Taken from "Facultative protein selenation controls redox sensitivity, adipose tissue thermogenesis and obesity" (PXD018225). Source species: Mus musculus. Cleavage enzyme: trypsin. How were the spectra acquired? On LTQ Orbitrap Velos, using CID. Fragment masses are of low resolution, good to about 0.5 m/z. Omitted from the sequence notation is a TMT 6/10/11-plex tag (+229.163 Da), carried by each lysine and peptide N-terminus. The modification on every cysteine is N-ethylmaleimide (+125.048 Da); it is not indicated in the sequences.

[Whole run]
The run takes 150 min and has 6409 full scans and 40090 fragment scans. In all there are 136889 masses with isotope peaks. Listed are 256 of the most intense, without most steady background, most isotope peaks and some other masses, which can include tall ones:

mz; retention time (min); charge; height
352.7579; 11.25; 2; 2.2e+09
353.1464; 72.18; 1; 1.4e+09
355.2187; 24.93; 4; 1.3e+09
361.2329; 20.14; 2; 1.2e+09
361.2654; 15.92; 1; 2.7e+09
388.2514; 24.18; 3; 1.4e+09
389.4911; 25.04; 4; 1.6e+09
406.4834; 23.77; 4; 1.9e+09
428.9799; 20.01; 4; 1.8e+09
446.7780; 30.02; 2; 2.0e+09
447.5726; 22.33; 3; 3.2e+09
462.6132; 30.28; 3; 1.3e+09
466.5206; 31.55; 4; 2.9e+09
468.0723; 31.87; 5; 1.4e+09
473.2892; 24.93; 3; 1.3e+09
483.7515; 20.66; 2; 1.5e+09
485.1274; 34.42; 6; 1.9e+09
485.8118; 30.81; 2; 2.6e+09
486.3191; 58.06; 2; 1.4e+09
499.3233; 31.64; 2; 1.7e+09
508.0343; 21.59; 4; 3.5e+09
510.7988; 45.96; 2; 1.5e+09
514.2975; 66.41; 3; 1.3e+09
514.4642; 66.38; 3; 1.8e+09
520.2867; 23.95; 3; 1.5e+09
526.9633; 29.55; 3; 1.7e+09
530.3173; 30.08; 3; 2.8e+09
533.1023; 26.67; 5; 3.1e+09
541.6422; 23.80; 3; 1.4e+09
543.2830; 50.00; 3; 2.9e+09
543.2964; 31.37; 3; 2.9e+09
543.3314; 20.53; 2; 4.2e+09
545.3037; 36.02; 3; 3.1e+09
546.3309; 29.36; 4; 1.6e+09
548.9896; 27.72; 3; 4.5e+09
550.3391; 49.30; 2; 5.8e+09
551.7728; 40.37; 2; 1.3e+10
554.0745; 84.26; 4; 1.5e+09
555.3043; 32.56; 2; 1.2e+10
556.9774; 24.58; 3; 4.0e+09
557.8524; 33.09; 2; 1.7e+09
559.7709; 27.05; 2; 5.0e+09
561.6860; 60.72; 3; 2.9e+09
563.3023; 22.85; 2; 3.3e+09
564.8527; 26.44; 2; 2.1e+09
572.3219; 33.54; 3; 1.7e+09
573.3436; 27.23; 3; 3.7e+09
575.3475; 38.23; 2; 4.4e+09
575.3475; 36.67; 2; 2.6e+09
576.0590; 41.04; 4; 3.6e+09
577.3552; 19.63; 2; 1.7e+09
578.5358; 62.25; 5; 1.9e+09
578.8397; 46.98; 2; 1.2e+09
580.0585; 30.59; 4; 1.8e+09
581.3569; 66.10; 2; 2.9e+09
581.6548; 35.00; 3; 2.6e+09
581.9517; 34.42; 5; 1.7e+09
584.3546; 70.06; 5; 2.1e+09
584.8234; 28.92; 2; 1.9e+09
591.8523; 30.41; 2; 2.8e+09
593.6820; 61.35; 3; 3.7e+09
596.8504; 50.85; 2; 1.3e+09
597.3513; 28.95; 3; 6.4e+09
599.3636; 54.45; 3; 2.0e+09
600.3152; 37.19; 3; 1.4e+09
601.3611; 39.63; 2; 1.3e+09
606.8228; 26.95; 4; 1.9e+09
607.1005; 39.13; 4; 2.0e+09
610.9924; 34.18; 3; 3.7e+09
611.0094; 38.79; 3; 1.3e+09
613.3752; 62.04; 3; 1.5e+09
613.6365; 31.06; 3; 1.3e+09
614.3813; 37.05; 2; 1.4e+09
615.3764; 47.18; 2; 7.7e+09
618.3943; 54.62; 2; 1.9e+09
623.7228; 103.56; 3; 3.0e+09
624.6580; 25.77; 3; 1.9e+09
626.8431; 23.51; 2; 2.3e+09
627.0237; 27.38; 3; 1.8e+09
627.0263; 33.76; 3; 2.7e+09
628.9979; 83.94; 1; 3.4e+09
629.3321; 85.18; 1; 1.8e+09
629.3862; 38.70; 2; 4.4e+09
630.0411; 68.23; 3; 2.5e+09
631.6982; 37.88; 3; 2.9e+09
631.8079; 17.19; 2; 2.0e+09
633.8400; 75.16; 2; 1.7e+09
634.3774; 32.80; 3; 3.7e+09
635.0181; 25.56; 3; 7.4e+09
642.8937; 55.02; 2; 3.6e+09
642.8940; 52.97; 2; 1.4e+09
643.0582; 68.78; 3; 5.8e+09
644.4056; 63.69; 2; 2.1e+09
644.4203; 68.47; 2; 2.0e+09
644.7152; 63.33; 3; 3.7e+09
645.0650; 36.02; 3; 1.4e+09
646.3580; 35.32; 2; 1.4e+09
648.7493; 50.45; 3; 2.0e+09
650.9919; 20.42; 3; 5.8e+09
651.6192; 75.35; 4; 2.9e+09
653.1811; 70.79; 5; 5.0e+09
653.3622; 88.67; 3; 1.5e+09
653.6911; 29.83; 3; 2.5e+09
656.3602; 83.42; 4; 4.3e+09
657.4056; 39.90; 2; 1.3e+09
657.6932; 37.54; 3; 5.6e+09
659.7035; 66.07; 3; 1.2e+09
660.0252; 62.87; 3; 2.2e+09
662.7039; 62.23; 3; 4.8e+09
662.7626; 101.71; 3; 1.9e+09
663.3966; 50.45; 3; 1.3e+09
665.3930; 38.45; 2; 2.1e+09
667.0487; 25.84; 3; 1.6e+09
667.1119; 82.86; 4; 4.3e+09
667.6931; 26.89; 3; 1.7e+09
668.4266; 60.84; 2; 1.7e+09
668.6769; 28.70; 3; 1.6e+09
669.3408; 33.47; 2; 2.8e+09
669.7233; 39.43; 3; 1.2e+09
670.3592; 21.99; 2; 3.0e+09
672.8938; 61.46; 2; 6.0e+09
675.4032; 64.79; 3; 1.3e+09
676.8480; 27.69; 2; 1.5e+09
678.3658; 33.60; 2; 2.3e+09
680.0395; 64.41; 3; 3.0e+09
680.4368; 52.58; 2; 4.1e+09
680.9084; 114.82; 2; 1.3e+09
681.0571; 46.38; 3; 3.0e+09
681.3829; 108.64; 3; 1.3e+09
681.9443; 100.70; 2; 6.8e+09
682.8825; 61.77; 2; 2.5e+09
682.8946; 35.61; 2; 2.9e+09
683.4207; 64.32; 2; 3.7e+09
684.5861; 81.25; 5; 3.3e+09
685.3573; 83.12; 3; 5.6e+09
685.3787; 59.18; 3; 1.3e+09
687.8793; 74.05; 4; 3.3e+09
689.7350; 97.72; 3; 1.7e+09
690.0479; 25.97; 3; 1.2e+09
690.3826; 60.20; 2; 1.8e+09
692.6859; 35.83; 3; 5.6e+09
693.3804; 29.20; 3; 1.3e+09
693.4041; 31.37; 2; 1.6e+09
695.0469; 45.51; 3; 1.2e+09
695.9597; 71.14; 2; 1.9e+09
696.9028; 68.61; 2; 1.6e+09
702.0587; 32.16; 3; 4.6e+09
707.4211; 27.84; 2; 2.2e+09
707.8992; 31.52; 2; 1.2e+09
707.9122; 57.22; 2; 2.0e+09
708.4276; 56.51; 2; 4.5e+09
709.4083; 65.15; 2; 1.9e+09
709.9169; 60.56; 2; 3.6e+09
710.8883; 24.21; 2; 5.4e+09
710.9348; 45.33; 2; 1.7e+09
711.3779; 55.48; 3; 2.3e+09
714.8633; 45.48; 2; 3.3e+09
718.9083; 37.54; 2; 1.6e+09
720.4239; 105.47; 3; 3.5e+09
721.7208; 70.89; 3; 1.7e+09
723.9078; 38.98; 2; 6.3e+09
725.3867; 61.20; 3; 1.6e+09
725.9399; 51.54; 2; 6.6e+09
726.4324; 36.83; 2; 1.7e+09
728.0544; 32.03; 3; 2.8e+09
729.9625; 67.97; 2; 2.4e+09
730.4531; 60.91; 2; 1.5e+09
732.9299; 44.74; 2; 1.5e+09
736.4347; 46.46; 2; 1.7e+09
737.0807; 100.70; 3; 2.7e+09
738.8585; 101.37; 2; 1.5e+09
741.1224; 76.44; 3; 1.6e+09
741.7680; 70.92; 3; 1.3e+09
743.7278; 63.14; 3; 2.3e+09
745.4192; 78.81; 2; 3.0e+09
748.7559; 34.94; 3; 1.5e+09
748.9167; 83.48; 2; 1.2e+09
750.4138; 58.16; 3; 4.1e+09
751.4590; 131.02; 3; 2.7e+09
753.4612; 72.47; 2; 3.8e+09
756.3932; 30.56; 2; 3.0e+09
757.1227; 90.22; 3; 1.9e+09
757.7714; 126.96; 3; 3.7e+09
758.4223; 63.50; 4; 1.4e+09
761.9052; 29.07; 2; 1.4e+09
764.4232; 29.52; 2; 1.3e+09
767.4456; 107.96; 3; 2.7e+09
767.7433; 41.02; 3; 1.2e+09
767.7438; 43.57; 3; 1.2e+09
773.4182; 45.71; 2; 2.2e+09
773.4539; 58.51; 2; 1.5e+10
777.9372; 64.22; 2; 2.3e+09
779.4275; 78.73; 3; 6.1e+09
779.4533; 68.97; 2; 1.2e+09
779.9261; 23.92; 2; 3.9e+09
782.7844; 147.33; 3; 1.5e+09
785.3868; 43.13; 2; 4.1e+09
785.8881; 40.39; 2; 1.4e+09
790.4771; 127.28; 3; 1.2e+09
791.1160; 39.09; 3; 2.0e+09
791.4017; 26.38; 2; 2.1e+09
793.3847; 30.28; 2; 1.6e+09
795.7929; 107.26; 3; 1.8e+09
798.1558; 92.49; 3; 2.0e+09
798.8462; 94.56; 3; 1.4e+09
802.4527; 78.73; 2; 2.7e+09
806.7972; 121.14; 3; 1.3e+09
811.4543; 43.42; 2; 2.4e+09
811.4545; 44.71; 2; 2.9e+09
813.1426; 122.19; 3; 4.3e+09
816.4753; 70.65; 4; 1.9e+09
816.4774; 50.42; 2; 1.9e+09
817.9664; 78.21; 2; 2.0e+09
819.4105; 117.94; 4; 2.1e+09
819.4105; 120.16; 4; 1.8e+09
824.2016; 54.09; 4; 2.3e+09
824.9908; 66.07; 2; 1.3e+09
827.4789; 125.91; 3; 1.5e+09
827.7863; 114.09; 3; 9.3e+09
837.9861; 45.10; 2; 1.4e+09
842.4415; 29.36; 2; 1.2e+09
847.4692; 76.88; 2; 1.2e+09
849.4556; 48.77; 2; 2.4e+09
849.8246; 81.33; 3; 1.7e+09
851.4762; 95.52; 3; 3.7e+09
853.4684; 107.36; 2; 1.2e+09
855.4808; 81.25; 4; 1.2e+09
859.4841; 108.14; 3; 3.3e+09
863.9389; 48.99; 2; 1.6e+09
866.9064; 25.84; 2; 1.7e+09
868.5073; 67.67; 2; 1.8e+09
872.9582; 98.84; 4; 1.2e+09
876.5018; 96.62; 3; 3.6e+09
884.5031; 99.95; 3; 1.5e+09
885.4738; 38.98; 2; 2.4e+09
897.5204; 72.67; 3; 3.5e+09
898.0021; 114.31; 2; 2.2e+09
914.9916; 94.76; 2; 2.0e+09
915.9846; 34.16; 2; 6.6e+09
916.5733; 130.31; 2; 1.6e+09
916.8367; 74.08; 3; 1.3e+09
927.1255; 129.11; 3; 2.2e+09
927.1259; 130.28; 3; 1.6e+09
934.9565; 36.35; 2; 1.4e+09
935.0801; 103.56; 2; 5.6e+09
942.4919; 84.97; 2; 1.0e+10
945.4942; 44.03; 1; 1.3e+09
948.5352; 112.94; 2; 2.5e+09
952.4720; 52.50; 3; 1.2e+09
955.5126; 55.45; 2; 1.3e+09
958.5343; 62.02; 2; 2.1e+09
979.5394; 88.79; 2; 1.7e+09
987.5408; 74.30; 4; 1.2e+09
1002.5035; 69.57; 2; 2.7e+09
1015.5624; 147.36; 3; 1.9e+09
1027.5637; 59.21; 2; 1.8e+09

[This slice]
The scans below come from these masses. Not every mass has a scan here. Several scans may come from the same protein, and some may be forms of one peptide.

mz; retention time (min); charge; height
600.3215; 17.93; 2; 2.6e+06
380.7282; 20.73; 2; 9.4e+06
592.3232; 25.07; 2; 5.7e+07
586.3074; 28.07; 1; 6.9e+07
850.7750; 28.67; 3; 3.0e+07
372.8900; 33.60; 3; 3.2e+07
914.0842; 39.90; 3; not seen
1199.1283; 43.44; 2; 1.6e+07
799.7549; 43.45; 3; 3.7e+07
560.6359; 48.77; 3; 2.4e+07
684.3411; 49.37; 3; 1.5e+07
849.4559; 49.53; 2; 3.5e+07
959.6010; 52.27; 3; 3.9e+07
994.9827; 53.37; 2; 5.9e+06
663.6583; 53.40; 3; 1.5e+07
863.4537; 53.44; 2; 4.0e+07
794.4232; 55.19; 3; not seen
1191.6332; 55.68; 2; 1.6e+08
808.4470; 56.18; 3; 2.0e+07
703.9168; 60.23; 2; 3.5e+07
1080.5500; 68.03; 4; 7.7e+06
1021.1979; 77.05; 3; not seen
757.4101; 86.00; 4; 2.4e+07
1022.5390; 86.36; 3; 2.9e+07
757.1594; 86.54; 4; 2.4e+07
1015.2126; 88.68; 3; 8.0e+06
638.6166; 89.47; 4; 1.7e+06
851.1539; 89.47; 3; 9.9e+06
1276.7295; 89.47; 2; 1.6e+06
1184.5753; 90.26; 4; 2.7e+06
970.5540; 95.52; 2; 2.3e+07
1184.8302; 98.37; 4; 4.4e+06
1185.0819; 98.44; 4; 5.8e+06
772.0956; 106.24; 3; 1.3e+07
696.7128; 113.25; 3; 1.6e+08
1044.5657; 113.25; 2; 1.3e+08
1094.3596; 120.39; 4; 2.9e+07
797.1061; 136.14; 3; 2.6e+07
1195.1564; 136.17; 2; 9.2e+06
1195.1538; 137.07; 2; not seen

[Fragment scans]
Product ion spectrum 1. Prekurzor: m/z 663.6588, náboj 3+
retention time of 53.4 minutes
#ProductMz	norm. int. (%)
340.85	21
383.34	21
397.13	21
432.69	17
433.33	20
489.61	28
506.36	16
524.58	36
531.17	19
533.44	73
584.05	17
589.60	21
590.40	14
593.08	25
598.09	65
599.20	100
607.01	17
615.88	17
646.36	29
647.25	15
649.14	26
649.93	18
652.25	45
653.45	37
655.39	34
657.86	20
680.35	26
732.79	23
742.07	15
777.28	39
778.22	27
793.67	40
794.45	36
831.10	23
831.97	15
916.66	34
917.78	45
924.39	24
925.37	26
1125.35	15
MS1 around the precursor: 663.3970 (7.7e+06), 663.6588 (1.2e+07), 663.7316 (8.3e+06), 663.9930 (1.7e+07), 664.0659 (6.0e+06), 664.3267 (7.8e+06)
Candidate peptides:
  HAELIANSFMDQCR - 99%
Source protein: Ataxin-10 (Atxn10, P28658)
Identified fragments:
531.17  y3
646.36  y4
777.28  y5
924.39  y6
506.36  y7^2
1125.35  y8
599.20  y9^2
655.39  y10^2
680.35  b4
340.85  b4^2
397.13  b5^2
432.69  b6^2
489.61  b7^2
533.44  b8^2
607.01  b9^2
524.58  b8-H2O^2
793.67  b5 or b12^2
657.86  parent-H2O^3
647.25  y4 M+1

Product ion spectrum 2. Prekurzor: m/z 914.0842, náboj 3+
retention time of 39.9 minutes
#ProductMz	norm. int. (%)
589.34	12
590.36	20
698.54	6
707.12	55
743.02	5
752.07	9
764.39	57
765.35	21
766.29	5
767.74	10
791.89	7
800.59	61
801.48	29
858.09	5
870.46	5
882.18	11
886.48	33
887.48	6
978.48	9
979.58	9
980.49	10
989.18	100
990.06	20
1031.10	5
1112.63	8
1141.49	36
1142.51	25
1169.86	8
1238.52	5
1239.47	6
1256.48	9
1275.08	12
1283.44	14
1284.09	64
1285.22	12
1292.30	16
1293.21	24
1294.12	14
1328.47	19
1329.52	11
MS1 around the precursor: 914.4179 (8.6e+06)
Candidate peptides:
  GAYQDFNGMDRDYGPGSYGGLDR - 99%
Source protein: DBIRD complex subunit ZNF326 (Znf326, O88291)
Identified fragments:
978.48  y10
1141.49  y11
1256.48  y12
707.12  y13^2
989.18  y18^2
1328.47  b10
743.02  b11^2
800.59  b12^2
882.18  b13^2
1031.10  b17^2
1112.63  b18^2
1169.86  b20^2
1283.44  b22^2
1238.52  y12-H2O
1239.47  y12-NH3
764.39  b5 or y14^2
1142.51  y11 M+1
1329.52  b10 M+1

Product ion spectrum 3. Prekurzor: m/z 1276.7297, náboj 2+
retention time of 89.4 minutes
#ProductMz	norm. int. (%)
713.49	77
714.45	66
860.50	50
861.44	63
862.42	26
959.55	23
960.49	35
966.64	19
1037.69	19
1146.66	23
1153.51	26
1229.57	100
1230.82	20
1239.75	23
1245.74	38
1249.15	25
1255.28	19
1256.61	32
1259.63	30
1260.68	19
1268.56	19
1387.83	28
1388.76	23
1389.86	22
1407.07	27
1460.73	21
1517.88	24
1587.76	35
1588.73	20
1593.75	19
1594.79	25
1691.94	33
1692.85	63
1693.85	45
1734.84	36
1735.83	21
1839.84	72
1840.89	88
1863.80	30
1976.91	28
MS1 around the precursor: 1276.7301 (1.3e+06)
Candidate peptides:
  HPILQFAQNQSVVFPQITVR via the M+1 peak - 50%
  HPILQFAQN(deam)QSVVFPQITVR - 10%
  HPILQFAQNQ(deam)SVVFPQITVR - 10%
  HPILQFAQNQSVVFPQ(deam)ITVR - 10%
A deamidated peptide is hard to tell from a heavier isotope of the unmodified one.
Source protein: BC094435 protein (BC094435, Q0VGN5), if the peptide is right
Identified fragments, assuming the first:
713.49  y6
860.50  y7
959.55  y8
1387.83  y12
1691.94  b13
1146.66  b8-H2O
1388.76  y12 M+1

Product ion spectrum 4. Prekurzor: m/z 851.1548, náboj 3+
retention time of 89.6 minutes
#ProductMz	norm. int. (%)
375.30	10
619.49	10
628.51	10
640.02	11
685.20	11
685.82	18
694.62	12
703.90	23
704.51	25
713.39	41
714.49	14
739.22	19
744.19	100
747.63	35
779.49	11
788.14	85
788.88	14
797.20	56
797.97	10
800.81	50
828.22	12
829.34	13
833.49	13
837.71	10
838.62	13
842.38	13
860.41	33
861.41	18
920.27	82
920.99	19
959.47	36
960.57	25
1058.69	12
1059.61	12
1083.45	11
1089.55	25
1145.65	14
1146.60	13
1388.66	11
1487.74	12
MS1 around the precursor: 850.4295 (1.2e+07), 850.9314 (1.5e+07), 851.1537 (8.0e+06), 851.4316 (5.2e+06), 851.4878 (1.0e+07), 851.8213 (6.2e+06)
Candidate peptides:
  HPILQFAQNQSVVFPQITVR - 90%
Source protein: BC094435 protein (BC094435, Q0VGN5)
Identified fragments:
375.30  y3
713.39  y6
860.41  y7
959.47  y8
1058.69  y9
1145.65  y10
694.62  y12^2
640.02  b9^2
703.90  b10^2
747.63  b11^2
797.20  b12^2
920.27  b14^2
1089.55  b17^2
842.38  y7-H2O
628.51  y11-H2O^2
1388.66  b10-H2O
788.14  b12-H2O^2
837.71  b13-H2O^2
714.49  y6 M+1
861.41  y7 M+1
960.57  y8 M+1

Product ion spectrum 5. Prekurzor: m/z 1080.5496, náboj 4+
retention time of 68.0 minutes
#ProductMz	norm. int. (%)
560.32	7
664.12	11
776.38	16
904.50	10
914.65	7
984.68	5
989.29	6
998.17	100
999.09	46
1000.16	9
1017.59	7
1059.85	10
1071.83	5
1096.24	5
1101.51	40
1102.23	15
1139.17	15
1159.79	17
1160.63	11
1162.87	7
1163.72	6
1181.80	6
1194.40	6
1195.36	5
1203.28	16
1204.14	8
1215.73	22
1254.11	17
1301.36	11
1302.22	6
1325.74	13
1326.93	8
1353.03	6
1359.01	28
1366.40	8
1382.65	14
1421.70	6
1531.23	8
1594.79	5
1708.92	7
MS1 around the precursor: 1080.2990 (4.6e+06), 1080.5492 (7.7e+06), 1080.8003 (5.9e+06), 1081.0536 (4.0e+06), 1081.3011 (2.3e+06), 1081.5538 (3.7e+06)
Candidate peptides:
  ETPSCPKPVQDTQPPESPVENSEQLLQTN(deam)SGAVAR via the M+1 peak - 70%
Source protein: Mitochondrial antiviral-signaling protein (Mavs, Q8VCF0), if the peptide is right
Identified fragments:
560.32  y6
776.38  y8
904.50  y9
1017.59  y10
1162.87  y22^2
664.12  b7^2
998.17  b13^2
1159.79  b16^2
1203.28  b17^2
1301.36  b19^2
1594.79  b24^2
1325.74  y25-H2O^2

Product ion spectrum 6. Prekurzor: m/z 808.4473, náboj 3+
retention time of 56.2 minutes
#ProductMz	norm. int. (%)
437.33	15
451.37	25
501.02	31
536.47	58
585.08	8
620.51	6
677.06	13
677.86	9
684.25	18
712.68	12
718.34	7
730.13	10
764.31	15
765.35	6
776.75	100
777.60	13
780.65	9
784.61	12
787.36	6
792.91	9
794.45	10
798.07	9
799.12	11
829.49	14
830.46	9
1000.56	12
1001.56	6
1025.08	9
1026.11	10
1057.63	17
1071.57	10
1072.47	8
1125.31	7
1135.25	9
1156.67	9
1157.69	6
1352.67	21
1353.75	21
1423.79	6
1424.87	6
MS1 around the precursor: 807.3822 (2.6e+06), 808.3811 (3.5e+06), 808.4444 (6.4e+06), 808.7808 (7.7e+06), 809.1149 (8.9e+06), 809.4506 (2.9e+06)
Candidate peptides:
  STFQAHVAPVVCPEQVK - 99%
Source protein: Protein IMPACT (Impact, O55091)
Identified fragments:
829.49  y5
1057.63  y6
1156.67  y7
1352.67  y9
677.06  y9^2
1423.79  y10
712.68  y10^2
620.51  y14^3
764.31  b5
451.37  b6^2
1000.56  b7
501.02  b7^2
1071.57  b8
536.47  b8^2
585.08  b9^2
684.25  b11^2
798.07  b12^2
765.35  b5 M+1
1001.56  b7 M+1
1072.47  b8 M+1
1157.69  y7 M+1
1353.75  y9 M+1
1424.87  y10 M+1

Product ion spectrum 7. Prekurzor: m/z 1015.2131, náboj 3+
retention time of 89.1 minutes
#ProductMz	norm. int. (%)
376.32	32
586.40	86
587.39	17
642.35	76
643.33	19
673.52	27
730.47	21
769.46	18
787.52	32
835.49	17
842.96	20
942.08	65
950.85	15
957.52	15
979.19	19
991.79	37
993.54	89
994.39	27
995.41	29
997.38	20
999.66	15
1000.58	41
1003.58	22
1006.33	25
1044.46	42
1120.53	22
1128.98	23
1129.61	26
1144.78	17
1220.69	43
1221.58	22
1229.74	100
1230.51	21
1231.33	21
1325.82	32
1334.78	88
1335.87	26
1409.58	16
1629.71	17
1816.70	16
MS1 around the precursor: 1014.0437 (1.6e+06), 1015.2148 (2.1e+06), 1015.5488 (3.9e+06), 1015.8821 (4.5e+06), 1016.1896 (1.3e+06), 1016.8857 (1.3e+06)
Candidate peptides:
  AGGAGVPAFYTSTGYGTLVQEGGSPIK - 90%
Source protein: Succinyl-CoA:3-ketoacid coenzyme A transferase 1, mitochondrial (Oxct1, Q9D0K2)
Identified fragments:
376.32  y1
586.40  y3
673.52  y4
730.47  y5
787.52  y6
642.35  b6
957.52  b9
1120.53  b10
1409.58  b13
1629.71  b15
950.85  b18^2
1000.58  b19^2
1128.98  b21^2
1229.74  b24^2
1334.78  b26^2
769.46  y6-H2O
942.08  b18-H2O^2
991.79  b19-H2O^2
1220.69  b24-H2O^2
1325.82  b26-H2O^2
1044.46  y8 or y18^2
587.39  y3 M+1
643.33  b6 M+1

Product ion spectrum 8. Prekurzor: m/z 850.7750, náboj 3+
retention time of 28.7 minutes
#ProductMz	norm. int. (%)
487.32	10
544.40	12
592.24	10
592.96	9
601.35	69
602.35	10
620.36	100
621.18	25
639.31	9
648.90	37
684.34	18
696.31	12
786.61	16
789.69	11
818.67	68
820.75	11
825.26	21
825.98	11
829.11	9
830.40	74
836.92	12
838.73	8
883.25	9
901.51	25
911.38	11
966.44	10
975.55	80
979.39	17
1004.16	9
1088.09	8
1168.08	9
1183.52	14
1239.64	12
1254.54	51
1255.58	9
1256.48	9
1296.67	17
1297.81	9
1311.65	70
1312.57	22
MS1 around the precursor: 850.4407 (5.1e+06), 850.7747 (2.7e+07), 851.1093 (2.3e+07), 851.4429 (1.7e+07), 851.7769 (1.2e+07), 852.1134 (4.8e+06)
Candidate peptides:
  GEAGPP(ox)GPAGFAGPP(ox)GADGQPGAK - 30%
Source protein: Collagen alpha-1(I) chain (Col1a1, P11087), if the peptide is right
Identified fragments:
601.35  y4
901.51  y7
1239.64  y11
620.36  y11^2
1296.67  y12
648.90  y12^2
684.34  y13^2
1004.16  y20^2
544.40  b4
979.39  b9
1183.52  b11
1254.54  b12
1311.65  b13
825.26  b17^2
883.25  b18^2
911.38  b19^2
975.55  b20^2
1088.09  b23^2
966.44  b20-H2O^2
487.32  b3 or y3-NH3
786.61  y15^2 or y6
602.35  y4 M+1
1255.58  b12 M+1
1297.81  y12 M+1
1312.57  b13 M+1

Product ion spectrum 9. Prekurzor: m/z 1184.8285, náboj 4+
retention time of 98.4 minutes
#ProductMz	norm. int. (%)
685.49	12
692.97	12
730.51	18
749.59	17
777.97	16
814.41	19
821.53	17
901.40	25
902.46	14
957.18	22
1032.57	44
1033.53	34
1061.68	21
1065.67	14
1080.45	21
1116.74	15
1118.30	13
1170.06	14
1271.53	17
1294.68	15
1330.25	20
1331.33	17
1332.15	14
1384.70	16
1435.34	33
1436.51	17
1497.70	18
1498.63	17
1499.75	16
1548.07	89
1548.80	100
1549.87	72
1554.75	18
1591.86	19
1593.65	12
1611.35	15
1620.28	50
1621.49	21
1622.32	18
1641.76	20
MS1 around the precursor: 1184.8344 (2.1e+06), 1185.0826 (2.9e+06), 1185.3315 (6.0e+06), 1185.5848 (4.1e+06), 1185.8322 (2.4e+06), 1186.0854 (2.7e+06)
Candidate peptides:
  IQVDESPSADLLGSPEPLATQQPQEEEEHCASSM(ox)PWAK via the M+2 peak - 70%
  IQVDESPSADLLGSPEP(ox)LATQQPQEEEEHCASSMPWAK via the M+2 peak - 5%
  IQVDESPSADLLGSPEPLATQQP(ox)QEEEEHCASSMPWAK via the M+2 peak - 5%
The doubt is over which residue is modified.
Source protein: Mitochondrial antiviral-signaling protein (Mavs, Q8VCF0)
Identified fragments, assuming the first:
730.51  y4
685.49  b4
814.41  b5
901.40  b6
1271.53  b10
1384.70  b11
692.97  b11^2
1497.70  b12
1554.75  b13
777.97  b13^2
1641.76  b14
821.53  b14^2
1116.74  b20-H2O^2
902.46  b6 M+1

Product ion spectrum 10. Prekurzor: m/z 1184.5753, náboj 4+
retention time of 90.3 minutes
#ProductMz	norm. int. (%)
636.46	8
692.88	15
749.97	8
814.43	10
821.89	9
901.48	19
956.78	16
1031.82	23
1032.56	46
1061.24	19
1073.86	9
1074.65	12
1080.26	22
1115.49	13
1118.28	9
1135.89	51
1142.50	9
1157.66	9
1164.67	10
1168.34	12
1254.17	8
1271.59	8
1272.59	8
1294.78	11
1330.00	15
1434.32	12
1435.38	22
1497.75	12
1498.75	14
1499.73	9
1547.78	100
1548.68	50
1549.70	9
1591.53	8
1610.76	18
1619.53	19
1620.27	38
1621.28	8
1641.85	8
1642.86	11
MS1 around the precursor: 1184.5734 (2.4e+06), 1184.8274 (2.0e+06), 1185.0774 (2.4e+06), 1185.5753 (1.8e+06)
Candidate peptides:
  IQVDESPSADLLGSPEPLATQQPQEEEEHCASSM(ox)PWAK via the M+1 peak - 40%
  IQVDESPSADLLGSPEPLATQQPQ(deam)EEEEHCASSM(ox)PWAK - 5%
  IQVDESPSADLLGSPEPLATQQ(deam)PQEEEEHCASSM(ox)PWAK - 5%
Source protein: Mitochondrial antiviral-signaling protein (Mavs, Q8VCF0), if the peptide is right
Identified fragments, assuming the first:
1434.32  y22^2
956.78  y22^3
1498.75  y23^2
1031.82  y24^3
1619.53  y26^2
814.43  b5
901.48  b6
1271.59  b10
636.46  b10^2
692.88  b11^2
1497.75  b12
1641.85  b14
1272.59  y32-H2O^3

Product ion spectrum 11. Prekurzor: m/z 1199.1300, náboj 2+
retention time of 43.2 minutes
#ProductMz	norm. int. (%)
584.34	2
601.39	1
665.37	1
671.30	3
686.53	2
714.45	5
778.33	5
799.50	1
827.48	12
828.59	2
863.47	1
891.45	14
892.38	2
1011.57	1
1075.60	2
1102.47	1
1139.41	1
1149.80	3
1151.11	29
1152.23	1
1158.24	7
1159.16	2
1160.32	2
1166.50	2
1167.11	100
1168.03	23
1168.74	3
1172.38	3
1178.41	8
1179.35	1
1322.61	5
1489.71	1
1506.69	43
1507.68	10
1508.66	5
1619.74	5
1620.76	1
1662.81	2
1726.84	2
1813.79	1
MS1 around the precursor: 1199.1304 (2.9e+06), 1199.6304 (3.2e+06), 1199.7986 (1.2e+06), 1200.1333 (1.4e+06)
Candidate peptides:
  M(ox)SGGSLIPSPNQQALSPQPSR - 90%
Source protein: Mitochondrial antiviral-signaling protein (Mavs, Q8VCF0)
Identified fragments:
584.34  y5
671.30  y6
1322.61  y12
1506.69  y14
1619.74  y15
778.33  b6
891.45  b7
1075.60  b9
1172.38  b10
1726.84  b15
892.38  b7 M+1
1507.68  y14 M+1
1620.76  y15 M+1

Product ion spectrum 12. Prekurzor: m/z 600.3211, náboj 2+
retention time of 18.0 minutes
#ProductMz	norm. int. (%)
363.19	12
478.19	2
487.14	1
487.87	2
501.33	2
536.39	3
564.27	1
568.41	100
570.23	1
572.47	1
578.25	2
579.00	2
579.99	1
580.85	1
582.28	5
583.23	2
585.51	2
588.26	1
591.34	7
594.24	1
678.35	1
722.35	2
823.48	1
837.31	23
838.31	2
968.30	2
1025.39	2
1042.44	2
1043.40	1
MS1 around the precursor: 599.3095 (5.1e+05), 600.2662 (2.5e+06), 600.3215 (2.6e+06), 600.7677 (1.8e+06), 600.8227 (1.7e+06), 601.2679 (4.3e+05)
Candidate peptides:
  M(ox)TLSPSYR - 90%
Source protein: Pseudouridylate synthase RPUSD4, mitochondrial (Rpusd4, Q9CWX4)
Identified fragments:
722.35  y6
678.35  b4
1025.39  b7

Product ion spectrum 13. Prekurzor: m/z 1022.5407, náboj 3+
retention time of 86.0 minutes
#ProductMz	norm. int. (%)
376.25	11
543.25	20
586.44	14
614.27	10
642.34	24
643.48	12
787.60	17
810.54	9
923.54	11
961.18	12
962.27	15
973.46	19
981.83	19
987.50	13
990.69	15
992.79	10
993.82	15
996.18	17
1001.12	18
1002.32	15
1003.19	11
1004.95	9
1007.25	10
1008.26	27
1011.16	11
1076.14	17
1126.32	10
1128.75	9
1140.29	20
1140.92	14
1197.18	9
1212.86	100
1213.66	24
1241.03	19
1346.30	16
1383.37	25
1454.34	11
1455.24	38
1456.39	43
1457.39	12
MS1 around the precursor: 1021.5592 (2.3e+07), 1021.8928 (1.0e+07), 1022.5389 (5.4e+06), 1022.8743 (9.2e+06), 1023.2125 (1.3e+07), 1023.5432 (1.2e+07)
Candidate peptides:
  AGGAGVPAFYTSTGYGTLVQEGGSPIK, carrying a sodium ion in place of a proton (+21.982 Da) at an undetermined site - 40%
Source protein: Succinyl-CoA:3-ketoacid coenzyme A transferase 1, mitochondrial (Oxct1, Q9D0K2), if the peptide is right
Identified fragments:
376.25  y1
586.44  y3
787.60  y6
973.46  y17^2
1128.75  y19^2
1212.86  y21^2
1383.37  y26^2
543.25  b5
642.34  b6
810.54  b8
1140.29  b21^2
1197.18  b23^2
1241.03  b24^2
643.48  b6 M+1

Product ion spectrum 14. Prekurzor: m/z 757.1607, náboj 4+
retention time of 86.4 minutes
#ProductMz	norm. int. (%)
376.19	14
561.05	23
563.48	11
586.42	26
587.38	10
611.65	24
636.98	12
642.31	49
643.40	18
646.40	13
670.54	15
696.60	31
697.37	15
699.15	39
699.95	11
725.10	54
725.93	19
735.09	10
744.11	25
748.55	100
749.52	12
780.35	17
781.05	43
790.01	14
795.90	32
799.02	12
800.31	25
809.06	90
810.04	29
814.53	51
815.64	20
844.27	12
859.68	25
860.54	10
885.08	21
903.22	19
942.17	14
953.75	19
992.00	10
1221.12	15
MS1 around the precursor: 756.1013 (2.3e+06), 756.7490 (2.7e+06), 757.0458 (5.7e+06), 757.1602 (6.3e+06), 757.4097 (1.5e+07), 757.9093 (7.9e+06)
Candidate peptides:
  AGGAGVPAFYTSTGYGT(-h2o)LVQEGGSPIK - 15%
  AGGAGVPAFYTST(-h2o)GYGTLVQEGGSPIK - 5%
  AGGAGVPAFYTS(-h2o)TGYGTLVQEGGSPIK - 5%
The doubt is over which residue is modified.
Source protein: Succinyl-CoA:3-ketoacid coenzyme A transferase 1, mitochondrial (Oxct1, Q9D0K2), if the peptide is right
Identified fragments, assuming the first:
376.19  y1
586.42  y3
670.54  y11^2
699.15  y12^2
780.35  y13^2
809.06  y14^2
859.68  y15^2
903.22  y16^2
953.75  y17^2
642.31  b6
844.27  b16^2
942.17  b18^2
992.00  b19^2
696.60  b13-H2O^2
725.10  b14-H2O^2
587.38  y3 M+1
643.40  b6 M+1

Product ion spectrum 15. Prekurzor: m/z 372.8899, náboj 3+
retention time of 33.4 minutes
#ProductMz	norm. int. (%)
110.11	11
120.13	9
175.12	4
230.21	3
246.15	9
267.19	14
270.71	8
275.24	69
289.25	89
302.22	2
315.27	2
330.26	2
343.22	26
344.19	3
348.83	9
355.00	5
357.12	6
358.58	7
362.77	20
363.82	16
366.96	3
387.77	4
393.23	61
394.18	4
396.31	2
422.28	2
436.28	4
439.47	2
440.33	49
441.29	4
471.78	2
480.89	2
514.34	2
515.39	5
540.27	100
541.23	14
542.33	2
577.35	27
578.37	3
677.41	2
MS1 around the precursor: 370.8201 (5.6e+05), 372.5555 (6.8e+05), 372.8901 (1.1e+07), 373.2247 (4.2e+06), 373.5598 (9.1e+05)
Candidate peptides:
  LPHFFAR - 99%
Source protein: Pseudouridylate synthase RPUSD4, mitochondrial (Rpusd4, Q9CWX4)
Identified fragments:
175.12  y1
246.15  y2
393.23  y3
540.27  y4
270.71  y4^2
677.41  y5
387.77  y6^2
343.22  b1
440.33  b2
577.35  b3
289.25  b3^2
362.77  b4^2
436.28  b5^2
471.78  b6^2
422.28  b2-H2O
315.27  a1
110.11  immonium H
120.13  immonium F
394.18  y3 M+1
441.29  b2 M+1
541.23  y4 M+1
578.37  b3 M+1

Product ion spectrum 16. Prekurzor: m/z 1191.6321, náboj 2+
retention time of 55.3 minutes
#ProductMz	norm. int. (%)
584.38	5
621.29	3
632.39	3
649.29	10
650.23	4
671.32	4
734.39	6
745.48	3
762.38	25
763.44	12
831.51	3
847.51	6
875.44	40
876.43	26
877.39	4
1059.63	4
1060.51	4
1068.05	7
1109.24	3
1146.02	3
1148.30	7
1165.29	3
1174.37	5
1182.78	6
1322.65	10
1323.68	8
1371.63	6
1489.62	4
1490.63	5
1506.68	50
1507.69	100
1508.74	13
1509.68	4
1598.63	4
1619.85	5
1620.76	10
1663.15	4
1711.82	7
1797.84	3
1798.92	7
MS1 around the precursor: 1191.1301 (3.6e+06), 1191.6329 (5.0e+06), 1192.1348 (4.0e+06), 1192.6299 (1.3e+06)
Candidate peptides:
  MSGGSLIPSPNQQALSPQPSR via the M+1 peak - 65%
  MSGGSLIPSPN(deam)QQALSPQPSR - 10%
  MSGGSLIPSPNQQ(deam)ALSPQPSR - 5%
  MSGGSLIPSPNQ(deam)QALSPQPSR - 5%
A deamidated peptide is hard to tell from a heavier isotope of the unmodified one.
Source protein: Mitochondrial antiviral-signaling protein (Mavs, Q8VCF0)
Identified fragments, assuming the first:
584.38  y5
671.32  y6
1322.65  y12
1506.68  y14
1619.85  y15
649.29  b5
762.38  b6
875.44  b7
1059.63  b9
1797.84  b16
1489.62  y14-NH3
621.29  a5
734.39  a6
847.51  a7
650.23  b5 M+1
763.44  b6 M+1
876.43  b7 M+1
1323.68  y12 M+1

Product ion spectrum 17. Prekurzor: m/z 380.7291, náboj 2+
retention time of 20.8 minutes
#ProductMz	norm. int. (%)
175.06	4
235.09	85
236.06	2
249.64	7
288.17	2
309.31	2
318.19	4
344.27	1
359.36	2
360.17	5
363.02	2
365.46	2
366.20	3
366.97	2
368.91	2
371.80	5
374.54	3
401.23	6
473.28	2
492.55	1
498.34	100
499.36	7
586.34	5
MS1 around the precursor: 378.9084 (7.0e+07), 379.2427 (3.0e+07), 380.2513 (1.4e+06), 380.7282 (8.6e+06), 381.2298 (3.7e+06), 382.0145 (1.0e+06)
Candidate peptides: unknown

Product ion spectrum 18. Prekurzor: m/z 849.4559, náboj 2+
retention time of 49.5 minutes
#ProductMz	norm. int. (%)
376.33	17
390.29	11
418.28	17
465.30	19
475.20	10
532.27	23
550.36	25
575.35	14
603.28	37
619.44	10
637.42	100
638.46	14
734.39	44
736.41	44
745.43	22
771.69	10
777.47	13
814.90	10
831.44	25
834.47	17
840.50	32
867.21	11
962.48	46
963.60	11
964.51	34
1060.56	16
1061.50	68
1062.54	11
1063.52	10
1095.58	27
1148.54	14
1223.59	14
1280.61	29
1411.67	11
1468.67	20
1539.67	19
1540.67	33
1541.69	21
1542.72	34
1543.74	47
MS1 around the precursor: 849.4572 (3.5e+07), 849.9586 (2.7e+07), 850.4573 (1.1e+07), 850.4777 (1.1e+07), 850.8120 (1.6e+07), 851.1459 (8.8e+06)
Candidate peptides:
  GMGGAMDLVSSSK - 99%
Source protein: Succinyl-CoA:3-ketoacid coenzyme A transferase 1, mitochondrial (Oxct1, Q9D0K2)
Identified fragments:
376.33  y1
550.36  y3
637.42  y4
736.41  y5
964.51  y7
1095.58  y8
1223.59  y10
1280.61  y11
1411.67  y12
418.28  b2
475.20  b3
532.27  b4
603.28  b5
734.39  b6
962.48  b8
1061.50  b9
1148.54  b10
619.44  y4-H2O
390.29  a2
575.35  a5
831.44  b7-H2O or y6-H2O
840.50  parent-H2O^2
638.46  y4 M+1
963.60  b8 M+1
1062.54  b9 M+1

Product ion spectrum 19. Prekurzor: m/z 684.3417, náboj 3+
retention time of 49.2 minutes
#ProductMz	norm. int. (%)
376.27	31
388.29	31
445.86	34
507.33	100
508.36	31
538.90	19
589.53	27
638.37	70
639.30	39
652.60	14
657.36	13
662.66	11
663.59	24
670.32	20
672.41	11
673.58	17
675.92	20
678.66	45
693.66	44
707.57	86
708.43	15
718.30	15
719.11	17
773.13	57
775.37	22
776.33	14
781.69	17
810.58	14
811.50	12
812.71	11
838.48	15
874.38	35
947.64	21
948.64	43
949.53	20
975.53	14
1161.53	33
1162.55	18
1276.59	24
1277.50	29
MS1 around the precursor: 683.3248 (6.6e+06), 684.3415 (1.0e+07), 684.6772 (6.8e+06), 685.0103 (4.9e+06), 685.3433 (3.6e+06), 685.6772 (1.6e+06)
Candidate peptides:
  DIMEGVTADDHMMK - 99%
Source protein: DBIRD complex subunit ZNF326 (Znf326, O88291)
Identified fragments:
376.27  y1
507.33  y2
638.37  y3
538.90  y7^2
589.53  y8^2
718.30  b4
874.38  b6
975.53  b7
1161.53  b9
707.57  b11^2
773.13  b12^2
838.48  b13^2
388.29  y4^2 or b5^2
775.37  y4 or b5
1276.59  y9 or b10
678.66  parent-H2O^3
508.36  y2 M+1
1162.55  b9 M+1

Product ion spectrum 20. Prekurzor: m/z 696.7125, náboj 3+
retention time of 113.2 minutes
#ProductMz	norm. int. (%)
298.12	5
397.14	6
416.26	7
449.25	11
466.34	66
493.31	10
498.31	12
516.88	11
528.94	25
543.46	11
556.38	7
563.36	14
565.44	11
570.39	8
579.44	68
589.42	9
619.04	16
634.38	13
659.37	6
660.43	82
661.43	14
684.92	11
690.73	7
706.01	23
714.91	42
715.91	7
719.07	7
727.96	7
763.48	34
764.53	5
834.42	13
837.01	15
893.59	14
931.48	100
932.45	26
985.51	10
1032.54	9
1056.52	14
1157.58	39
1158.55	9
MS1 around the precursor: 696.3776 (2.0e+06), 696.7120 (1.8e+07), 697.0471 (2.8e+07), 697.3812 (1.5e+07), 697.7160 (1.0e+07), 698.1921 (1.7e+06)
Candidate peptides:
  FVLAPCATPAEAFIQR - 99%
Source protein: Protein arginine methyltransferase NDUFAF7, mitochondrial (Ndufaf7, Q9CWG8)
Identified fragments:
416.26  y3
563.36  y4
634.38  y5
834.42  y7
931.48  y8
466.34  y8^2
1032.54  y9
516.88  y9^2
714.91  y12^2
589.42  b3
660.43  b4
985.51  b6
493.31  b6^2
1056.52  b7
528.94  b7^2
1157.58  b8
579.44  b8^2
727.96  b11^2
837.01  b13^2
893.59  b14^2
543.46  y10-H2O^2
706.01  y12-H2O^2
570.39  b8-H2O^2
619.04  b9-H2O^2
719.07  b11-H2O^2
763.48  y6 or b12^2
690.73  parent-H2O^3
661.43  b4 M+1
932.45  y8 M+1
1158.55  b8 M+1

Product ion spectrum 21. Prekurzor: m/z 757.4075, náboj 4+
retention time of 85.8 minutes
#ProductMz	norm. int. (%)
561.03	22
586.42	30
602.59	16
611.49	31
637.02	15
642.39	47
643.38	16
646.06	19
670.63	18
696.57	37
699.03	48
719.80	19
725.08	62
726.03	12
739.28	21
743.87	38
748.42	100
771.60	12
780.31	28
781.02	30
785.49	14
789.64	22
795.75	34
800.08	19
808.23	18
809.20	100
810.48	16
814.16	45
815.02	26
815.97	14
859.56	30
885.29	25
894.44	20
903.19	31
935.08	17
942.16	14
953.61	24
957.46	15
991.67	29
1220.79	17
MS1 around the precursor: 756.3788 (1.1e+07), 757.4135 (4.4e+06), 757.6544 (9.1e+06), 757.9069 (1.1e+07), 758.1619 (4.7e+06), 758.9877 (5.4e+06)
Candidate peptides:
  AGGAGVPAFYTSTGYGTLVQ(-nh3)EGGSPIK - 30%
Source protein: Succinyl-CoA:3-ketoacid coenzyme A transferase 1, mitochondrial (Oxct1, Q9D0K2), if the peptide is right
Identified fragments:
586.42  y3
781.02  y13^2
809.20  y14^2
903.19  y16^2
642.39  b6
739.28  b7
810.48  b8
957.46  b9
696.57  b13-H2O^2
725.08  b14-H2O^2
942.16  b18-H2O^2
991.67  b19-H2O^2
894.44  b17^2 or y16-H2O^2
643.38  b6 M+1

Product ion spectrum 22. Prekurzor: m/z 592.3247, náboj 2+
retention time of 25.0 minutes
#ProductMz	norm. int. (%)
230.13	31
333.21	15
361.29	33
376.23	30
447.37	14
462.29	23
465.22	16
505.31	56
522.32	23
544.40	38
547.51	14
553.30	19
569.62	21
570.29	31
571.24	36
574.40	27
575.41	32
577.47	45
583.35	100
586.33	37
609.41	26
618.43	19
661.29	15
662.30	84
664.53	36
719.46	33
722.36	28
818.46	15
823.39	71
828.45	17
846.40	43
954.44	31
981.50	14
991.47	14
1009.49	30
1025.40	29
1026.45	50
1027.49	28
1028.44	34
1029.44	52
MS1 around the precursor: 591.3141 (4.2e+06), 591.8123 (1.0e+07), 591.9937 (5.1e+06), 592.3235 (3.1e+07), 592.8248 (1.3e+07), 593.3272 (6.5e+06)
Compared with scan 12, this peptide measures about 15.99 Da lighter. Recurring here: scan 12's y6. Shifted by that mass: scan 12's b4 to 662.30, b7 to 1009.49.
Candidate peptides:
  MTLSPSYR - 99%
Source protein: Pseudouridylate synthase RPUSD4, mitochondrial (Rpusd4, Q9CWX4)
Identified fragments:
522.32  y4
609.41  y5
722.36  y6
823.39  y7
361.29  b1
462.29  b2
575.41  b3
662.30  b4
846.40  b6
1009.49  b7
828.45  b6-H2O
991.47  b7-H2O
333.21  a1
818.46  a6
981.50  a7
583.35  parent-H2O^2

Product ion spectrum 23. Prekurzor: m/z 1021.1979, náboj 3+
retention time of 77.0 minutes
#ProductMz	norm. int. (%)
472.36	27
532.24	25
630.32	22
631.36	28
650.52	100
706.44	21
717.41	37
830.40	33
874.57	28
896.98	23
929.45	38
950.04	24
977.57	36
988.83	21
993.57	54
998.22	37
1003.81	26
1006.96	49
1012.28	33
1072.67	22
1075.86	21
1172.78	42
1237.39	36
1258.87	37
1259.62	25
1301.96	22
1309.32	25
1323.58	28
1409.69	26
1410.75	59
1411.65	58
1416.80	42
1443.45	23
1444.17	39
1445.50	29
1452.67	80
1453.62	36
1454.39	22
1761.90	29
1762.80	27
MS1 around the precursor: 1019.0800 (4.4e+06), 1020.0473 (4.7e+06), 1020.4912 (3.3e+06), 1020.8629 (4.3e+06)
Candidate peptides:
  TQEELVTSNQLSSDLNERLEELQR via the M+1 peak - 80%
Source protein: Golgin subfamily A member 1 (Golga1, Q9CW79), if the peptide is right
Identified fragments:
472.36  y7^2
1072.67  y8
650.52  y10^2
1172.78  y20^2
1237.39  y21^2
1301.96  y22^2
717.41  b4
830.40  b5
929.45  b6
1761.90  b14
1258.87  b20^2
1323.58  b21^2
1444.17  b23^2
1762.80  b14 M+1

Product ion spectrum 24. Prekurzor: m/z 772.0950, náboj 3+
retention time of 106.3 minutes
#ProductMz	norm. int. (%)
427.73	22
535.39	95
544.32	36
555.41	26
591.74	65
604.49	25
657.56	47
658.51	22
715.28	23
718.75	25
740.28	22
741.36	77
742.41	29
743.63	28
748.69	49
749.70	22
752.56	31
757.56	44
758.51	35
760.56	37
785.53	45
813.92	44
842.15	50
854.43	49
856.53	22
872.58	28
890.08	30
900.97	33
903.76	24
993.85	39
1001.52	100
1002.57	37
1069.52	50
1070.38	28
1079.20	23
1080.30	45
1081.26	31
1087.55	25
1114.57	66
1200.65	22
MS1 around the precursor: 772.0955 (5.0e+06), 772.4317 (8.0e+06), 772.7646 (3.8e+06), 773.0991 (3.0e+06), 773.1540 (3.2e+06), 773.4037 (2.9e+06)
Candidate peptides:
  VLIDDSQSIIFINLDSHR - 99%
Source protein: Magnesium transporter MRS2 homolog, mitochondrial (Mrs2, Q5NCE8)
Identified fragments:
741.36  y6
854.43  y7
427.73  y7^2
1001.52  y8
1114.57  y9
993.85  y17^2
555.41  b3
785.53  b5
872.58  b6
1087.55  b8
1200.65  b9
657.56  b10^2
900.97  b14^2
1069.52  b8-H2O
742.41  y6 M+1
1002.57  y8 M+1
1070.38  b8-H2O M+1

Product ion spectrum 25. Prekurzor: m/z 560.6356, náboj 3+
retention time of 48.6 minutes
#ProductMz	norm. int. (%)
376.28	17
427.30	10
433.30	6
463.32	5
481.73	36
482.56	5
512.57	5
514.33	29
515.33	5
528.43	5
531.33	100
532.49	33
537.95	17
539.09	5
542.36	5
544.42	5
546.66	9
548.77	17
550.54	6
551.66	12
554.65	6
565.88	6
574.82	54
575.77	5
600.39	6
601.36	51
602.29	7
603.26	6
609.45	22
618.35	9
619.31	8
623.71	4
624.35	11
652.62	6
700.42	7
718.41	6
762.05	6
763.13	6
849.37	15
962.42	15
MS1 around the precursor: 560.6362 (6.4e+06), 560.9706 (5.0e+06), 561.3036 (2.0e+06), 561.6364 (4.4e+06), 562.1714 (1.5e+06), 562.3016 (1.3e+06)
Candidate peptides: no reliable match

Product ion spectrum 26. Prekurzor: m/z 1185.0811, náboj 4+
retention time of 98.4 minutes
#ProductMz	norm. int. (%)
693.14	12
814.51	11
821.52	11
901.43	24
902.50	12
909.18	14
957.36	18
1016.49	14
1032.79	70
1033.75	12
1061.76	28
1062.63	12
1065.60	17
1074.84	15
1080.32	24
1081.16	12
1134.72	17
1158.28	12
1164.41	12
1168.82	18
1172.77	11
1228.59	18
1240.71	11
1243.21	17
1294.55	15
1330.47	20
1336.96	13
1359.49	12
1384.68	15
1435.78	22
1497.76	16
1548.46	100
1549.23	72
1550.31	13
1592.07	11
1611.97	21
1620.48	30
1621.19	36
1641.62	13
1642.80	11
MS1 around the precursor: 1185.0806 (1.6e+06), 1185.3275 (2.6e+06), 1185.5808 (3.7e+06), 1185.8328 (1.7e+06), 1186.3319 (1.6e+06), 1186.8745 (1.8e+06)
Candidate peptides:
  IQVDESPSADLLGSPEPLATQQPQEEEEHCASSM(ox)PWAK via the M+3 peak - 45%
Source protein: Mitochondrial antiviral-signaling protein (Mavs, Q8VCF0), if the peptide is right
Identified fragments:
1243.21  y18^2
814.51  b5
901.43  b6
1384.68  b11
1497.76  b12
902.50  b6 M+1

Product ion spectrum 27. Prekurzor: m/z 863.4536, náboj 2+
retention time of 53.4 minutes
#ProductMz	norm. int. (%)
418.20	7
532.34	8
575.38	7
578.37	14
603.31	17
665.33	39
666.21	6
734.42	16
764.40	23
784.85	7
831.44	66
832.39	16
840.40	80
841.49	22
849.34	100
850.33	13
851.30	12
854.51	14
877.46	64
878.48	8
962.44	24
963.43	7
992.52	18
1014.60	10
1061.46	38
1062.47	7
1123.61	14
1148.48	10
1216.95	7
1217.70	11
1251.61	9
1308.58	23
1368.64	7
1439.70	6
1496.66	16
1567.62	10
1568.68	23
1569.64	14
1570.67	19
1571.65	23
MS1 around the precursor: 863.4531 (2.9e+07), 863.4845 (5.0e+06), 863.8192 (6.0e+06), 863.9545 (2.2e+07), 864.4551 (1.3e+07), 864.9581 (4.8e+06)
Relative to scan 18, this peptide measures about 28.00 Da heavier. Shared peaks include that scan's b2, b4, b5, b6, b8, b9 and b10. Moved by the same mass: scan 18's y3 to 578.37, y4 to 665.33, y5 to 764.40, y7 to 992.52, y8 to 1123.61.
Candidate peptides:
  GMGGAMDLVSSS(fo)K - 55%
  GMGGAMDLVSS(fo)SK - 35%
The doubt is over which residue is modified.
Source protein: Succinyl-CoA:3-ketoacid coenzyme A transferase 1, mitochondrial (Oxct1, Q9D0K2)
Identified fragments, assuming the first:
578.37  y3
665.33  y4
764.40  y5
877.46  y6
992.52  y7
1123.61  y8
1251.61  y10
1308.58  y11
1439.70  y12
418.20  b2
532.34  b4
603.31  b5
734.42  b6
849.34  b7
962.44  b8
1061.46  b9
1148.48  b10
831.44  b7-H2O
1217.70  b11-H2O
575.38  a5
854.51  parent-H2O^2
666.21  y4 M+1
832.39  b7-H2O M+1
850.33  b7 M+1
878.48  y6 M+1
963.43  b8 M+1
1062.47  b9 M+1

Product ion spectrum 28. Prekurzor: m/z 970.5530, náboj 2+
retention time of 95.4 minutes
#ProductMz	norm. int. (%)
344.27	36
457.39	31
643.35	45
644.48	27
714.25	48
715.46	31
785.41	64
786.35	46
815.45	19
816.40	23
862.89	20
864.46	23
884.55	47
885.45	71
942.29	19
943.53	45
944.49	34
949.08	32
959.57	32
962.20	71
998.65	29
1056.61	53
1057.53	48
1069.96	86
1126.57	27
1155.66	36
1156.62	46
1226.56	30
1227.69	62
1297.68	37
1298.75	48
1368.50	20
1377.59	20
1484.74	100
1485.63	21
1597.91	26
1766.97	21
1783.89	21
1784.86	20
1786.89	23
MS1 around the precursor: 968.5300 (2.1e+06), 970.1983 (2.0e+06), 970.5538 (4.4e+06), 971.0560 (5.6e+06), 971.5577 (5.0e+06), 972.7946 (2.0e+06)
Candidate peptides:
  NLWAAVLQQNGVLER - 99%
Source protein: Peroxisomal acyl-coenzyme A oxidase 3 (Acox3, Q9EPL9)
Identified fragments:
815.45  y7
943.53  y8
1056.61  y9
1155.66  y10
1226.56  y11
1297.68  y12
344.27  b1
457.39  b2
643.35  b3
785.41  b5
884.55  b6
944.49  y8 M+1

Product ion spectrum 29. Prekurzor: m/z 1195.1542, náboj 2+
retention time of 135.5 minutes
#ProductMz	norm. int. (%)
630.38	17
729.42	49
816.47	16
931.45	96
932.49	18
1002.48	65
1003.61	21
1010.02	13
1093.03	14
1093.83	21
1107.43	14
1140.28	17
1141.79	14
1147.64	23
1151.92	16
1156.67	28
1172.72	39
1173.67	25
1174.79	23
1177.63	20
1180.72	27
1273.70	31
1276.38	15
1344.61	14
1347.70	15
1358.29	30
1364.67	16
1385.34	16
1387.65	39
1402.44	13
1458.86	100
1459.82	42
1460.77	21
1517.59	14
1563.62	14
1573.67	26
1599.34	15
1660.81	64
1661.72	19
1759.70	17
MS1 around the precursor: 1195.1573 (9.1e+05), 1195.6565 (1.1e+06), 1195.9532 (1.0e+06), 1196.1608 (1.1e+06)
Candidate peptides:
  DLTAVSN(deam)NAGVDNFGLGLLLR - 85%
Source protein: Succinyl-CoA:3-ketoacid coenzyme A transferase 1, mitochondrial (Oxct1, Q9D0K2)
Identified fragments:
1002.48  y9
1273.70  y12
1344.61  y13
1458.86  y14
1573.67  y15
1660.81  y16
1759.70  y17
630.38  b4
729.42  b5
816.47  b6
931.45  b7
1387.65  b12
1156.67  b10-NH3
932.49  b7 M+1
1003.61  y9 M+1
1459.82  y14 M+1
1661.72  y16 M+1

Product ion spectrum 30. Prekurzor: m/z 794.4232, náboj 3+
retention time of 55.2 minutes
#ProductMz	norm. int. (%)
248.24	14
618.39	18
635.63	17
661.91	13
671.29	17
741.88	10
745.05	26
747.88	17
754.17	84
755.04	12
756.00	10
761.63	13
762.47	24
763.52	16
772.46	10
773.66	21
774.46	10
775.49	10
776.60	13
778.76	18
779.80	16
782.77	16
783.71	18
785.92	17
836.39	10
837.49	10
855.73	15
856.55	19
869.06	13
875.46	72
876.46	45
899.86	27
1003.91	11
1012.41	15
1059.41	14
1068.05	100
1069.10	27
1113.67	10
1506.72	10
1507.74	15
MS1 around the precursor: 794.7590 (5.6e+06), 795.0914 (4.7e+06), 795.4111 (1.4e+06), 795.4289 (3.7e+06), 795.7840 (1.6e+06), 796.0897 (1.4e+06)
Against scan 11, the neutral mass is about 16.00 Da lighter. Recurring here: that scan's y6 and y14. Moved by the same mass: that scan's b6 to 762.47, b7 to 875.46, b9 to 1059.41.
Candidate peptides:
  MSGGSLIPSPNQQALSPQPSR - 90%
Source protein: Mitochondrial antiviral-signaling protein (Mavs, Q8VCF0)
Identified fragments:
671.29  y6
661.91  y12^2
1506.72  y14
754.17  y14^2
762.47  b6
875.46  b7
1059.41  b9
635.63  b11^2
899.86  b16^2
1012.41  b18^2
745.05  y14-H2O^2
855.73  b15^2 or y8
876.46  b7 M+1

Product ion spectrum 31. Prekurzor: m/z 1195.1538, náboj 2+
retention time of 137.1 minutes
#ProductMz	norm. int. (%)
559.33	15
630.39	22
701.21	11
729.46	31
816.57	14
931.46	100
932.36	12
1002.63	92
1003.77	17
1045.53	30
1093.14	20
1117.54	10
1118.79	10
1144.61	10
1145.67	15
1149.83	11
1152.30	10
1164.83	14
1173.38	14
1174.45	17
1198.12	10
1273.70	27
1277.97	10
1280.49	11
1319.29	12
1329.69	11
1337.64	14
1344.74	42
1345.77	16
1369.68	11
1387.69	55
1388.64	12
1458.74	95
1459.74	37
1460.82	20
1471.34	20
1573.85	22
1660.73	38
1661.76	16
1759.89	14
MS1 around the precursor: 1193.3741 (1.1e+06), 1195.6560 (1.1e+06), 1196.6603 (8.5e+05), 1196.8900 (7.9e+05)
Same precursor as scan 29, but 2 min later. Recurring here: that scan's b12, y9, y12, y13, y14, y15, y16 and y17.
Candidate peptides:
  DLTAVSN(deam)NAGVDNFGLGLLLR - 85%
  DLTAVSNN(deam)AGVDNFGLGLLLR - 10%
The doubt is over which residue is modified.
Source protein: Succinyl-CoA:3-ketoacid coenzyme A transferase 1, mitochondrial (Oxct1, Q9D0K2)
Identified fragments, assuming the first:
1002.63  y9
1117.54  y10
1273.70  y12
1344.74  y13
1458.74  y14
1573.85  y15
1660.73  y16
1759.89  y17
559.33  b3
630.39  b4
729.46  b5
816.57  b6
931.46  b7
1045.53  b8
1387.69  b12
1369.68  b12-H2O
932.36  b7 M+1
1003.77  y9 M+1
1345.77  y13 M+1
1388.64  b12 M+1
1459.74  y14 M+1
1661.76  y16 M+1

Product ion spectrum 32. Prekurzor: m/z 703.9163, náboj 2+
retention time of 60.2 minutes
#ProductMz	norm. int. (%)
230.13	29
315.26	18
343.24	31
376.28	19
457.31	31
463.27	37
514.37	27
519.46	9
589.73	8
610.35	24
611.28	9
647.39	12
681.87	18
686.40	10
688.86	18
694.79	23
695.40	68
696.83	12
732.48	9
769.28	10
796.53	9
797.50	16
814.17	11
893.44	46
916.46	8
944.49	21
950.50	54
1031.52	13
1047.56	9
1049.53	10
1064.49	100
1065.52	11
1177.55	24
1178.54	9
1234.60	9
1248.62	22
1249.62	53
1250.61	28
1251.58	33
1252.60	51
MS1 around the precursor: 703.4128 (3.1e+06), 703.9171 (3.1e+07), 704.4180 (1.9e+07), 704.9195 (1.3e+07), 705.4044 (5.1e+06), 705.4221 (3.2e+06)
Candidate peptides:
  INGPWFSK - 99%
Source protein: cGMP-dependent 3',5'-cyclic phosphodiesterase (Pde2a, Q922S4)
Identified fragments:
376.28  y1
463.27  y2
610.35  y3
796.53  y4
893.44  y5
950.50  y6
1064.49  y7
343.24  b1
457.31  b2
514.37  b3
797.50  b5
944.49  b6
1031.52  b7
1047.56  y7-NH3
315.26  a1
916.46  a6
694.79  parent-H2O^2
1065.52  y7 M+1

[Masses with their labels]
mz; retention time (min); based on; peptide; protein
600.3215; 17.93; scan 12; M(ox)TLSPSYR; Rpusd4
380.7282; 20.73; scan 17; unassigned; -
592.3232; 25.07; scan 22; MTLSPSYR; Rpusd4
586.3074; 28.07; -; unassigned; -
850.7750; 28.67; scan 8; GEAGPP(ox)GPAGFAGPP(ox)GADGQPGAK (only a guess); Col1a1, if the peptide is right
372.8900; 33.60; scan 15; LPHFFAR; Rpusd4
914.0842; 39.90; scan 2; GAYQDFNGMDRDYGPGSYGGLDR; Znf326
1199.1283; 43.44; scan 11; M(ox)SGGSLIPSPNQQALSPQPSR; Mavs
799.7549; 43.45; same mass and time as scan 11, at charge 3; M(ox)SGGSLIPSPNQQALSPQPSR; Mavs
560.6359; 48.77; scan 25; unassigned; -
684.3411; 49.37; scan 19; DIMEGVTADDHMMK; Znf326
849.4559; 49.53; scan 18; GMGGAMDLVSSSK; Oxct1
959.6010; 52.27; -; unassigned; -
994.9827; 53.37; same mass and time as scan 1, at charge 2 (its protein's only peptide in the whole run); HAELIANSFMDQCR; Atxn10 (rests on one peptide)
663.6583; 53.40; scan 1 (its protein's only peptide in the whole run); HAELIANSFMDQCR; Atxn10 (rests on one peptide)
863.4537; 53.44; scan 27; GMGGAMDLVSSS(fo)K (site uncertain); Oxct1
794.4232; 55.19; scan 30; MSGGSLIPSPNQQALSPQPSR; Mavs
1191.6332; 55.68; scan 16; MSGGSLIPSPNQQALSPQPSR via the M+1 peak (uncertain); Mavs
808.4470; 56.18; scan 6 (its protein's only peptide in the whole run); STFQAHVAPVVCPEQVK; Impact (rests on one peptide)
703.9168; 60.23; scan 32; INGPWFSK; Pde2a
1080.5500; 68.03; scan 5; ETPSCPKPVQDTQPPESPVENSEQLLQTN(deam)SGAVAR via the M+1 peak (uncertain); Mavs, if the peptide is right
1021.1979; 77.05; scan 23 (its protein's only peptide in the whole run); TQEELVTSNQLSSDLNERLEELQR via the M+1 peak (uncertain); Golga1, if the peptide is right (rests on one peptide)
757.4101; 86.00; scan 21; AGGAGVPAFYTSTGYGTLVQ(-nh3)EGGSPIK (only a guess); Oxct1, if the peptide is right
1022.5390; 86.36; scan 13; AGGAGVPAFYTSTGYGTLVQEGGSPIK + a sodium ion in place of a proton (+21.982 Da) (site open) (only a guess); Oxct1, if the peptide is right
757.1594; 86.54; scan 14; AGGAGVPAFYTSTGYGT(-h2o)LVQEGGSPIK (only a guess); Oxct1, if the peptide is right
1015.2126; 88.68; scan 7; AGGAGVPAFYTSTGYGTLVQEGGSPIK; Oxct1
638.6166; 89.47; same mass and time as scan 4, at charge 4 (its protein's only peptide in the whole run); HPILQFAQNQSVVFPQITVR; BC094435 protein (Q0VGN5) (rests on one peptide)
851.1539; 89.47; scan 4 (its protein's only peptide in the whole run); HPILQFAQNQSVVFPQITVR; BC094435 protein (Q0VGN5) (rests on one peptide)
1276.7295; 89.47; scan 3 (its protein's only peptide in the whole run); HPILQFAQNQSVVFPQITVR via the M+1 peak (only a guess); BC094435 protein (Q0VGN5), if the peptide is right (rests on one peptide)
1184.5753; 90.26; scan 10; IQVDESPSADLLGSPEPLATQQPQEEEEHCASSM(ox)PWAK via the M+1 peak (only a guess); Mavs, if the peptide is right
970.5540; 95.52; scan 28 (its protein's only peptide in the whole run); NLWAAVLQQNGVLER; Acox3 (rests on one peptide)
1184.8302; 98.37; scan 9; IQVDESPSADLLGSPEPLATQQPQEEEEHCASSM(ox)PWAK via the M+2 peak (site uncertain); Mavs
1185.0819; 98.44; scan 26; IQVDESPSADLLGSPEPLATQQPQEEEEHCASSM(ox)PWAK via the M+3 peak (only a guess); Mavs, if the peptide is right
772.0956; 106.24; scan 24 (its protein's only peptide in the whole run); VLIDDSQSIIFINLDSHR; Mrs2 (rests on one peptide)
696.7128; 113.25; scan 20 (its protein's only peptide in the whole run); FVLAPCATPAEAFIQR; Ndufaf7 (rests on one peptide)
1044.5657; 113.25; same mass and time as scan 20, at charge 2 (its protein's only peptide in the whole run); FVLAPCATPAEAFIQR; Ndufaf7 (rests on one peptide)
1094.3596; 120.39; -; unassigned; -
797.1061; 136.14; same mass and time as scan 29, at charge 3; DLTAVSN(deam)NAGVDNFGLGLLLR; Oxct1
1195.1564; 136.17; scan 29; DLTAVSN(deam)NAGVDNFGLGLLLR; Oxct1
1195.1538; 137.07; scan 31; DLTAVSN(deam)NAGVDNFGLGLLLR (site uncertain); Oxct1

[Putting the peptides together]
- Scans 2 and 19: 2 peptides of DBIRD complex subunit ZNF326 (Znf326, O88291). These scans cover residues 14-36 and 388-401 of its 580 residues.
- Scans 7, 18, 27, 29 and 31: 3 peptides of Succinyl-CoA:3-ketoacid coenzyme A transferase 1, mitochondrial (Oxct1, Q9D0K2). These scans cover residues 84-104, 147-173 and 422-434 of its 520 residues. Scans 13, 14 and 21 may belong here too.
- Scans 9, 11, 16 and 30: 2 peptides of Mitochondrial antiviral-signaling protein (Mavs, Q8VCF0). These scans cover residues 171-191 and 441-478 of its 503 residues. Scans 5, 10 and 26 may belong here too.
- Scans 12, 15 and 22: 2 peptides of Pseudouridylate synthase RPUSD4, mitochondrial (Rpusd4, Q9CWX4). These scans cover residues 218-225 and 345-351 of its 377 residues.